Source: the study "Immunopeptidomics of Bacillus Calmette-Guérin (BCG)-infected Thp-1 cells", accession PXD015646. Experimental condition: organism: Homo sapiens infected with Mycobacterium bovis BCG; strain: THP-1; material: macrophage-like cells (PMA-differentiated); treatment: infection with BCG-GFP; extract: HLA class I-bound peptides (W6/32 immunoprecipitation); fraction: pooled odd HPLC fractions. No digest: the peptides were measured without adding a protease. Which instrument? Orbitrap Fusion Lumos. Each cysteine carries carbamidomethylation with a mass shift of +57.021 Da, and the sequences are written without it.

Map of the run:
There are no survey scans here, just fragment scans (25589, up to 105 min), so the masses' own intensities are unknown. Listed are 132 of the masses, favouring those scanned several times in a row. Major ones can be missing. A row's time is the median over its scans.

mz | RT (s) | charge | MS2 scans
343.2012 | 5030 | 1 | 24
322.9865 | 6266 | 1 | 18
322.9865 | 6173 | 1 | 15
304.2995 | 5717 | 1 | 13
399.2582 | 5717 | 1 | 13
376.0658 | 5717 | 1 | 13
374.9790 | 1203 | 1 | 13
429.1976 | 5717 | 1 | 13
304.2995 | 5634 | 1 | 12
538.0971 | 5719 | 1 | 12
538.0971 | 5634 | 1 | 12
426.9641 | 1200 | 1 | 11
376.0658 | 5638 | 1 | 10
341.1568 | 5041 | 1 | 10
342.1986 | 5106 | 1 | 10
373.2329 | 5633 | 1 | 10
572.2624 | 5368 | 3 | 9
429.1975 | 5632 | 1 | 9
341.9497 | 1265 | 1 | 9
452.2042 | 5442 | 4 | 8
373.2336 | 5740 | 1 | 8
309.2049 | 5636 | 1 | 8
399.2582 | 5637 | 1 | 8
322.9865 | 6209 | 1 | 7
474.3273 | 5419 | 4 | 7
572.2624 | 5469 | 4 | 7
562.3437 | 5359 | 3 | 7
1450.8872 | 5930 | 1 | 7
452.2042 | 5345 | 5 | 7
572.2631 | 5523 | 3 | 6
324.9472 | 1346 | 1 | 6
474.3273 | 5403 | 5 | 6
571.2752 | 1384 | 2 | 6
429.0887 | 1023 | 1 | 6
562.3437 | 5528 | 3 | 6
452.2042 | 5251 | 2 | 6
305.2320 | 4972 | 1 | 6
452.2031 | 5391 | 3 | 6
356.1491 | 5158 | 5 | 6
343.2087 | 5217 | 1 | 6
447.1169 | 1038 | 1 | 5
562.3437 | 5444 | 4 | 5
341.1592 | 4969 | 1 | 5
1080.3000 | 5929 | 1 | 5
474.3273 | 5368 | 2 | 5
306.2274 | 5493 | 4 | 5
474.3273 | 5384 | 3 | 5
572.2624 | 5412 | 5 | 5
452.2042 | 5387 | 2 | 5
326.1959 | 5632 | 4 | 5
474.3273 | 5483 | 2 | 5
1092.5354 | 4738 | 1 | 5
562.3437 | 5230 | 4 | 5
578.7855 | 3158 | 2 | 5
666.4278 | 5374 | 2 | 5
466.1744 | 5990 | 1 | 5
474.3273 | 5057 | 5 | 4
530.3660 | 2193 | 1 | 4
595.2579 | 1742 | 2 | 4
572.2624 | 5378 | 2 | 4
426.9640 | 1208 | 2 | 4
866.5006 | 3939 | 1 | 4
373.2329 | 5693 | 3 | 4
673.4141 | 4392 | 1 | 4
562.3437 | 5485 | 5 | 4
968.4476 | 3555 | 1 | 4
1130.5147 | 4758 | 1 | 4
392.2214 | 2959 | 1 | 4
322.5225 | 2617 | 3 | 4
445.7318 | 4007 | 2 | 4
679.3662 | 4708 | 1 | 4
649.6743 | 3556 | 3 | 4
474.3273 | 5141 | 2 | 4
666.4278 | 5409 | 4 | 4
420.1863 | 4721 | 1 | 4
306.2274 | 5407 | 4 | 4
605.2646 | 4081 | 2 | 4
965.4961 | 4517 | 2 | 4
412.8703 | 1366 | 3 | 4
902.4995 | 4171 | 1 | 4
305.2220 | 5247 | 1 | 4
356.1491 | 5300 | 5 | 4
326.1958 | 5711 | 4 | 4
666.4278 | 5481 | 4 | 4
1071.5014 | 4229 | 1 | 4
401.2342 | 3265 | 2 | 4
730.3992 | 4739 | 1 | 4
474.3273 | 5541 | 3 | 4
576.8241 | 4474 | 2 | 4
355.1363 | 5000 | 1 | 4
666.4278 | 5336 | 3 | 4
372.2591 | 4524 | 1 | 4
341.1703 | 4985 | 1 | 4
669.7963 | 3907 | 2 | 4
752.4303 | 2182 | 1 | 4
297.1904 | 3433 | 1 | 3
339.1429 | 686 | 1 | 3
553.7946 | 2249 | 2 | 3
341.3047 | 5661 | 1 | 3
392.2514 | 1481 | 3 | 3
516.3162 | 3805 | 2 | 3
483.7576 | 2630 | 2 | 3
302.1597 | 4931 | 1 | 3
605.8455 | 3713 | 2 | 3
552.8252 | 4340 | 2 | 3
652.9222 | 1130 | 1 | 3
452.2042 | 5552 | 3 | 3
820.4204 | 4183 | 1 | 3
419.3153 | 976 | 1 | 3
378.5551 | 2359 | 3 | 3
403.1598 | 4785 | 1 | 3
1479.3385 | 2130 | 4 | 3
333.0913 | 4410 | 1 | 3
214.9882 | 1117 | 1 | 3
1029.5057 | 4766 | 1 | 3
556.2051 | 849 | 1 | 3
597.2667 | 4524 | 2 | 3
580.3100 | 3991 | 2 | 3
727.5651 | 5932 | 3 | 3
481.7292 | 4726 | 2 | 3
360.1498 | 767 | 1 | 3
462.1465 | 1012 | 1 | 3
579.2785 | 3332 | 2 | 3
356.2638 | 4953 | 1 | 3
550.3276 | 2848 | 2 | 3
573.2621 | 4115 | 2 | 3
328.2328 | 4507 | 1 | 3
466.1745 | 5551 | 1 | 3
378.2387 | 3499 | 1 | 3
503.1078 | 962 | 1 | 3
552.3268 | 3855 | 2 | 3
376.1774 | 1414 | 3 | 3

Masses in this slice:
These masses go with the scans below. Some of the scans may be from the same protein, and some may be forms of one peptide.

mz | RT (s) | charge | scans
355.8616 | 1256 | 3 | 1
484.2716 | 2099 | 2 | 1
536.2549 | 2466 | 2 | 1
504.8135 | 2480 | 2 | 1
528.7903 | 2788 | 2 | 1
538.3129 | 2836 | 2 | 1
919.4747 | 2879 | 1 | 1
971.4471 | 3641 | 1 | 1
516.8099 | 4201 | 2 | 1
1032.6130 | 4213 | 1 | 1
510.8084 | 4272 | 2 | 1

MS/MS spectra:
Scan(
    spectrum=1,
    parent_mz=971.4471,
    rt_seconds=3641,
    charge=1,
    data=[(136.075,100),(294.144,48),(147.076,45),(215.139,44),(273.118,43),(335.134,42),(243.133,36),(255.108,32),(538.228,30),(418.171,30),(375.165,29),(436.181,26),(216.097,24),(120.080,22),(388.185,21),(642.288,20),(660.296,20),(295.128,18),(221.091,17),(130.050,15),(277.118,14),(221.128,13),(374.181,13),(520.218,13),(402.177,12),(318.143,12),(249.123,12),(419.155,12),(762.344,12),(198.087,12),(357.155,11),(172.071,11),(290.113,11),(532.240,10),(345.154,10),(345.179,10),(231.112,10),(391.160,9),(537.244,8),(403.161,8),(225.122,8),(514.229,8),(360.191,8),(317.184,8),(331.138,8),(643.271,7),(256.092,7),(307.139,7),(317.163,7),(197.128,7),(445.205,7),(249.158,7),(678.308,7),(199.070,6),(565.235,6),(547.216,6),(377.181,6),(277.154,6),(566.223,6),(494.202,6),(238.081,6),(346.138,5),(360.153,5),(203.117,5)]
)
Matched peaks:
F immonium: 120.080
Y immonium: 136.075
y1: 147.076
a2: 215.139
b2: 243.133
int GNT-H2O: 255.108
int GNT: 273.118
y2: 294.144
int YGN: 335.134
y3-H2O: 377.181
int YGNT: 436.181
b4-H2O: 445.205
b6-H2O: 660.296
b6: 678.308
Candidates, best first:
#1 ELYGNTFQ (85%)

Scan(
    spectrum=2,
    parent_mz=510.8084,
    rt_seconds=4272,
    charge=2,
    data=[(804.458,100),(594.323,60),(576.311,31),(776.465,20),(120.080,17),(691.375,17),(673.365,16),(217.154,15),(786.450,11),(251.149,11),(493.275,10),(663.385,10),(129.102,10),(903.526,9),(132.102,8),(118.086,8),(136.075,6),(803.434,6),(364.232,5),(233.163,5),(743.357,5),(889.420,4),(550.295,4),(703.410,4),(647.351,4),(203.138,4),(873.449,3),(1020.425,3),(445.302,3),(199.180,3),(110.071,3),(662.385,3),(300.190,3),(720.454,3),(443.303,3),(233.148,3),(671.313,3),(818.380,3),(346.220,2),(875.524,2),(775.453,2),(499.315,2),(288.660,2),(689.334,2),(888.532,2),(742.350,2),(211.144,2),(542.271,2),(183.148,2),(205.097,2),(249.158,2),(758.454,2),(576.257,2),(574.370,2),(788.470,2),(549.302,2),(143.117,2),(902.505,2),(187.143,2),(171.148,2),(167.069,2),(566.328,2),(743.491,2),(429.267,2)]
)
Matched peaks:
H immonium: 110.071
y1: 118.086
int PL-CO: 183.148
int PL: 211.144
y2: 217.154
b2: 251.149
b5-H2O++: 288.660
b3-H2O: 346.220
b3: 364.232
b4: 493.275
a5: 566.328
b5-H2O: 576.311
b5: 594.323
a6: 663.385
b6-H2O: 673.365
b6: 691.375
a7: 776.465
b7-H2O: 786.450
b7: 804.458
b8: 903.526
Candidates, best first:
#1 HLLETPLVV (99%)
Likely also present: FGFSHLEAL/2 at m/z 510.76, with y1 132.102, y2 203.138, b2 205.097, b5 576.257, b6 689.334, b7 818.380, y8 873.449, b8 889.420

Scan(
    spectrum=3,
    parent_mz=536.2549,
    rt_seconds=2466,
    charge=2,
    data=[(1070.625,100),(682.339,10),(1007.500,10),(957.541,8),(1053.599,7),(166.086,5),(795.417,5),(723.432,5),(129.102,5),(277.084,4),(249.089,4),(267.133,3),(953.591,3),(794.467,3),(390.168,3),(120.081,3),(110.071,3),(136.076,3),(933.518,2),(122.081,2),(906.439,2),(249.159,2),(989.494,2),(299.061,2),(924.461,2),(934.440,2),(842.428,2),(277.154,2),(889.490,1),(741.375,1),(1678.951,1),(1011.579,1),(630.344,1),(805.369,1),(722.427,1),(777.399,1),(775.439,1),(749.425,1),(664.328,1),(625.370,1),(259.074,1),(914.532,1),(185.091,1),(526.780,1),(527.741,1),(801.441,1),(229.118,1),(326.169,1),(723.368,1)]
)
Matched peaks:
F immonium: 120.081
y1: 166.086
a2: 249.089
b2-H2O: 259.074
y2: 267.133
b2: 277.084
b3-CH4SO: 326.169
b3: 390.168
precursor-NH3++: 527.741
y6-H2O: 664.328
y6: 682.339
b7-CH4SO: 741.375
y7: 795.417
b7: 805.369
b8-CH4SO: 842.428
y8: 924.461
Candidates, best first:
#1 M[+15.9949]EIGKTETF (99%)

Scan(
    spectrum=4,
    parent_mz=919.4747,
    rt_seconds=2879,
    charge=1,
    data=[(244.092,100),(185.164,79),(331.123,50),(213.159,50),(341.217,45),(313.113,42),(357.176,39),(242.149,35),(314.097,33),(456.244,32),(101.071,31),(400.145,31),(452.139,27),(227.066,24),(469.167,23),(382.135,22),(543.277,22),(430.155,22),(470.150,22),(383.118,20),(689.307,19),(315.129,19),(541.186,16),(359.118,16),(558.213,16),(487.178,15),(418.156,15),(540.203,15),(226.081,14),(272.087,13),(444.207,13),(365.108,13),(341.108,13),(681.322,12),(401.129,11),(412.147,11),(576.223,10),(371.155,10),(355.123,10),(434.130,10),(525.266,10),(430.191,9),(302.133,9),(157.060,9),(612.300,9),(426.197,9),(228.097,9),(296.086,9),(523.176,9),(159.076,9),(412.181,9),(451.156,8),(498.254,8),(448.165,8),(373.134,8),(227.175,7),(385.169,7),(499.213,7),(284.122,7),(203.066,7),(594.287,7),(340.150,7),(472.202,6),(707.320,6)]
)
Matched peaks:
Q immonium: 101.071
a2: 185.164
b2: 213.159
int QDS-H2O: 313.113
int QDS: 331.123
b3: 341.217
int IQD: 357.176
int QDSS: 418.156
int IQDS: 444.207
b4: 456.244
b5-H2O: 525.266
b5: 543.277
b6-H2O: 612.300
y7-H2O: 689.307
y7: 707.320
Candidates, best first:
#1 VIQDSSSAL (98%)

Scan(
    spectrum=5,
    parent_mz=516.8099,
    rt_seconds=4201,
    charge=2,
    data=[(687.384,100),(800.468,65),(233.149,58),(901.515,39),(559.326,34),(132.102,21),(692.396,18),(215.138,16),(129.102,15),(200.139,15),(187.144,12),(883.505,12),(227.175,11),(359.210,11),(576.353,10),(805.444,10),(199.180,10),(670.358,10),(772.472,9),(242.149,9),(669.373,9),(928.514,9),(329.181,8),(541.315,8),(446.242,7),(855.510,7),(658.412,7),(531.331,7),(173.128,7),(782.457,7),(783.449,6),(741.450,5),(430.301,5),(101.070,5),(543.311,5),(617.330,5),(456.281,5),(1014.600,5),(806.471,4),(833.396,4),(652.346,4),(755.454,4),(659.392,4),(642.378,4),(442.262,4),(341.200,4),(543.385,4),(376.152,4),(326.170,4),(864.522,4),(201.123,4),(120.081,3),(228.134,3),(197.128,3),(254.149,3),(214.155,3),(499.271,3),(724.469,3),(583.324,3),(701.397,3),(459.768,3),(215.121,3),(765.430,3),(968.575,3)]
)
Matched peaks:
Q immonium: 101.070
y1: 132.102
int SI-CO: 173.128
int SI: 201.123
int IQ-CO: 214.155
y2-H2O: 215.138
y2: 233.149
int IQ: 242.149
int SIQ: 329.181
b3-H2O: 341.200
b3: 359.210
int SIQI: 442.262
b4: 446.242
y4-H2O: 456.281
a5: 531.331
b5-H2O: 541.315
b5: 559.326
a6: 659.392
b6-H2O: 669.373
b6-NH3: 670.358
b6: 687.384
a7: 772.472
b7-H2O: 782.457
b7-NH3: 783.449
b7: 800.468
b8-H2O: 883.505
b8: 901.515
Candidates, best first:
#1 KMVSIQITL (99%)

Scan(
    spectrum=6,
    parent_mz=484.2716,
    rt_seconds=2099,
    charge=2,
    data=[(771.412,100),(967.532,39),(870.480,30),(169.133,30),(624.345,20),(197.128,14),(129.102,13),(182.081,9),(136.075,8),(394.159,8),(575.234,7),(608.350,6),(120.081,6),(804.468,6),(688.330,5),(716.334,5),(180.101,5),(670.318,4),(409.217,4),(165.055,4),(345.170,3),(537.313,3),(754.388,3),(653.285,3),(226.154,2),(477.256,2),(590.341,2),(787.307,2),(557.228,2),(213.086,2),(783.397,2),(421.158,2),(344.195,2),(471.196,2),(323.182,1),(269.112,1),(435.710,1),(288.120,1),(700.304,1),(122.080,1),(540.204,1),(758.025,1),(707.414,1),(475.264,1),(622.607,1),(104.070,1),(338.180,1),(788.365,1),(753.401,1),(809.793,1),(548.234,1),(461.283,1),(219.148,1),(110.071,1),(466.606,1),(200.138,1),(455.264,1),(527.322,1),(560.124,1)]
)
Matched peaks:
F immonium: 120.081
Y immonium: 136.075
a2: 169.133
y1: 182.081
b2: 197.128
int KA: 200.138
y2: 338.180
b3: 344.195
y3: 409.217
precursor-H2O++: 475.264
y4: 537.313
y5: 624.345
y6-H2O: 753.401
y6-NH3: 754.388
y6: 771.412
y7: 870.480
precursor: 967.532
Candidates, best first:
#1 PVFSKARY (99%)

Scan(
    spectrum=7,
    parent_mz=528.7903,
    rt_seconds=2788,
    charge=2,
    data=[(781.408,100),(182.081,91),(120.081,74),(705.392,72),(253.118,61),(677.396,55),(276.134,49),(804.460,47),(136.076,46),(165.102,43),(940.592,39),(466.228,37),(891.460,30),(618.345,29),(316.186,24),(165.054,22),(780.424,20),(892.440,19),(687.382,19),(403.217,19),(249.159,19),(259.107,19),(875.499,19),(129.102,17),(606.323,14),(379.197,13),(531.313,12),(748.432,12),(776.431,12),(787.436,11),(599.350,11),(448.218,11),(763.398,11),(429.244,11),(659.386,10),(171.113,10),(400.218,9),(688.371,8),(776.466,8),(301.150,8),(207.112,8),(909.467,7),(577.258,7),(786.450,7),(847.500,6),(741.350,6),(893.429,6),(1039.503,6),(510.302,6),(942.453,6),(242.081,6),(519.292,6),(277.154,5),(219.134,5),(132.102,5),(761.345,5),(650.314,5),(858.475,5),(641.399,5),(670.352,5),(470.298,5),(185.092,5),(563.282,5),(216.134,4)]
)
Matched peaks:
Y immonium: 136.076
y1: 182.081
a2: 249.159
y2: 253.118
b2: 277.154
int NSV: 301.150
int NSVV: 400.218
b8-H2O++: 429.244
b4: 519.292
b5: 606.323
a6: 677.396
b6-H2O: 687.382
b6-NH3: 688.371
b6: 705.392
y7-NH3: 763.398
a7: 776.466
y7: 780.424
b7-H2O: 786.450
b7-NH3: 787.436
b7: 804.460
a8: 847.500
b8-NH3: 858.475
b8: 875.499
Candidates, best first:
#1 YLKNSVVAY (99%)

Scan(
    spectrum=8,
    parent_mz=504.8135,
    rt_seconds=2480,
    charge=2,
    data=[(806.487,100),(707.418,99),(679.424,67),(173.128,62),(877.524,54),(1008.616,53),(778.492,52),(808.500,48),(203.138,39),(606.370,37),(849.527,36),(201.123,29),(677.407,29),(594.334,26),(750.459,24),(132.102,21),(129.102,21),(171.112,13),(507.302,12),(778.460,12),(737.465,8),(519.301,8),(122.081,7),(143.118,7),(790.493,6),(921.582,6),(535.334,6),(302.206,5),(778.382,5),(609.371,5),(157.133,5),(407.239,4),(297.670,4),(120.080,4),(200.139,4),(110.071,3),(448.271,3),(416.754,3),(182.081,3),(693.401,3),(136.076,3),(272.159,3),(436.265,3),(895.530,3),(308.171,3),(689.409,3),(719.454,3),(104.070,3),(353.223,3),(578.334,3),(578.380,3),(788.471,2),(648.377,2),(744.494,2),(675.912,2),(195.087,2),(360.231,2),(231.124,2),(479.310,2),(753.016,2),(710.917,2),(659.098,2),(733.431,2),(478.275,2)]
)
Matched peaks:
H immonium: 110.071
y1: 132.102
int GI-CO: 143.118
int GI: 171.112
a2: 173.128
int HG: 195.087
int AK: 200.139
b2: 201.123
y2: 203.138
b3: 272.159
b6++: 297.670
y3: 302.206
int HGI: 308.171
int HGIV: 407.239
int KHGI: 436.265
b5-H2O: 519.301
b6: 594.334
y6: 609.371
a7: 679.424
b7-H2O: 689.409
b7: 707.418
y7: 737.465
a8: 778.492
b8-H2O: 788.471
b8: 806.487
y8: 808.500
a9: 849.527
b9: 877.524
y9: 921.582
precursor: 1008.616
Candidates, best first:
#1 SLAKHGIVAL (99%)

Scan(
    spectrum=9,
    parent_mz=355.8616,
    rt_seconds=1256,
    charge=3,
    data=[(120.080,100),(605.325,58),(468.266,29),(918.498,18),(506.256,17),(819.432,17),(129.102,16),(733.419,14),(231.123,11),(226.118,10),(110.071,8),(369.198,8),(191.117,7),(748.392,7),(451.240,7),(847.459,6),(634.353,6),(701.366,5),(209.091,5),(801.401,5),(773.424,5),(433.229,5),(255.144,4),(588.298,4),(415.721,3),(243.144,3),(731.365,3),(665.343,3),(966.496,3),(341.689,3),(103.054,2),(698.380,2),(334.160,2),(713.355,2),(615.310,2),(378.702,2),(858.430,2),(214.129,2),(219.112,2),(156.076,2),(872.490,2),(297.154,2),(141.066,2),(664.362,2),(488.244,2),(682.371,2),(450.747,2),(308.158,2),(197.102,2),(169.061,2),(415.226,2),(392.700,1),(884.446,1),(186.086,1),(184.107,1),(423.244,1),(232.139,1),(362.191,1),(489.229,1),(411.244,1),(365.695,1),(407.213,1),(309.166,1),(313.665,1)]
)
Matched peaks:
H immonium: 110.071
F immonium: 120.080
int AN: 186.086
a2: 191.117
int GR: 214.129
b2: 219.112
int NK: 243.144
y2: 255.144
y3: 411.244
y7-NH3++: 415.721
y4-NH3: 451.240
y4: 468.266
int HGRH: 488.244
y5-NH3: 588.298
y5: 605.325
y6: 733.419
y7: 847.459
y8: 918.498
Candidates, best first:
#1 FANKHGRHV (99%)

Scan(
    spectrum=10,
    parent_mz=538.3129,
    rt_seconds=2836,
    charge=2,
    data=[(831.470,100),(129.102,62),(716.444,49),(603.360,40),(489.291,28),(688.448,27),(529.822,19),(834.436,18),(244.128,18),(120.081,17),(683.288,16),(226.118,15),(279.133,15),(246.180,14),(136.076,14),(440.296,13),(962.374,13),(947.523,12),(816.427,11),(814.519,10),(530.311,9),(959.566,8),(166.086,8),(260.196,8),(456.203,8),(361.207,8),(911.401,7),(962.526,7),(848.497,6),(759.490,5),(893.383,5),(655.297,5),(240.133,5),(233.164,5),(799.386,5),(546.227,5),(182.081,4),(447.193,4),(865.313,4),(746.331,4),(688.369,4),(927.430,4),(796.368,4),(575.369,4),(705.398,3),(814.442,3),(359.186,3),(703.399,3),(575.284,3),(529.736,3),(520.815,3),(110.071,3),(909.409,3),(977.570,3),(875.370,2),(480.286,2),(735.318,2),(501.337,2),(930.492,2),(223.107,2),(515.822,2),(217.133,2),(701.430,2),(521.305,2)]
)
Matched peaks:
y2: 260.196
y4: 501.337
b5: 575.284
b6: 688.369
y6: 703.399
b7: 816.427
y7: 834.436
y8-NH3: 930.492
y8: 947.523
Candidates, best first:
#1 KLMSDLQKL (90%)
Likely also present: RLAVYIDKV/2 at m/z 538.83, with y2 246.180, y3 361.207, b4 440.296, b5 603.360, b6 716.444, b7 831.470, b8 959.566

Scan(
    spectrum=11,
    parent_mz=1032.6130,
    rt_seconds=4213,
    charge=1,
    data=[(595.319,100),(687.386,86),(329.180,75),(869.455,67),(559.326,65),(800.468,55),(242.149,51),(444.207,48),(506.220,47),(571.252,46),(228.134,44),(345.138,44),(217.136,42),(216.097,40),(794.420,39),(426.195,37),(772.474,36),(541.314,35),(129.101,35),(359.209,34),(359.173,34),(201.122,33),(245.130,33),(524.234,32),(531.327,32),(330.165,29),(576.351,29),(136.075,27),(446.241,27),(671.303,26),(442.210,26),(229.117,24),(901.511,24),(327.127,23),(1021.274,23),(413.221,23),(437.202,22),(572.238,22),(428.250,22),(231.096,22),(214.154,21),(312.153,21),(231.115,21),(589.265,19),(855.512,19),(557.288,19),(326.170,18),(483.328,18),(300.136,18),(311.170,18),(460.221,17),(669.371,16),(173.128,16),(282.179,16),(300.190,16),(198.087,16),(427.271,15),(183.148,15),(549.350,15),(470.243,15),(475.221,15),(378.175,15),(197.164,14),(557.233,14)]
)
The same neutral mass as scan 5, at another charge and at about the same time. Shared peaks include that scan's b3, b4, b5, b6, b7 and b8.
Matched peaks:
b3: 359.209
b4: 446.241
a5: 531.327
b5-H2O: 541.314
b5: 559.326
b6-H2O: 669.371
b6: 687.386
a7: 772.474
b7: 800.468
b8: 901.511
Candidates, best first:
#1 KMVSIQITL (95%)

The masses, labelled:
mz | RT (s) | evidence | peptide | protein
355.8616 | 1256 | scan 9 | FANKHGRHV | PDE4DIP
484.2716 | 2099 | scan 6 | PVFSKARY | RPL11
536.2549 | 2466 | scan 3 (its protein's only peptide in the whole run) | M[+15.9949]EIGKTETF | BRCA2 (rests on one peptide)
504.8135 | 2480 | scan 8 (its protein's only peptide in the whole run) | SLAKHGIVAL | CCT6B (rests on one peptide)
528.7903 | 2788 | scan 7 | YLKNSVVAY | TADA1
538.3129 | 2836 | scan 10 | KLMSDLQKL | PUM3
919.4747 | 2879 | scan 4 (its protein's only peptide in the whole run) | VIQDSSSAL | ZFYVE16 (rests on one peptide)
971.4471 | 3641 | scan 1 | ELYGNTFQ | PUM3
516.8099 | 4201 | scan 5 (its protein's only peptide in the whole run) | KMVSIQITL | AP3B1 (rests on one peptide)
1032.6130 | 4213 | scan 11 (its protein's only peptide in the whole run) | KMVSIQITL | AP3B1 (rests on one peptide)
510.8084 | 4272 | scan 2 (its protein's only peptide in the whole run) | HLLETPLVV | AHCTF1 (rests on one peptide)

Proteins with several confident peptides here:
- Scans 1 and 10: 2 peptides of Pumilio homolog 3 (PUM3, Q15397, Homo sapiens). These scans cover residues 157-165 and 274-281 of its 648 residues.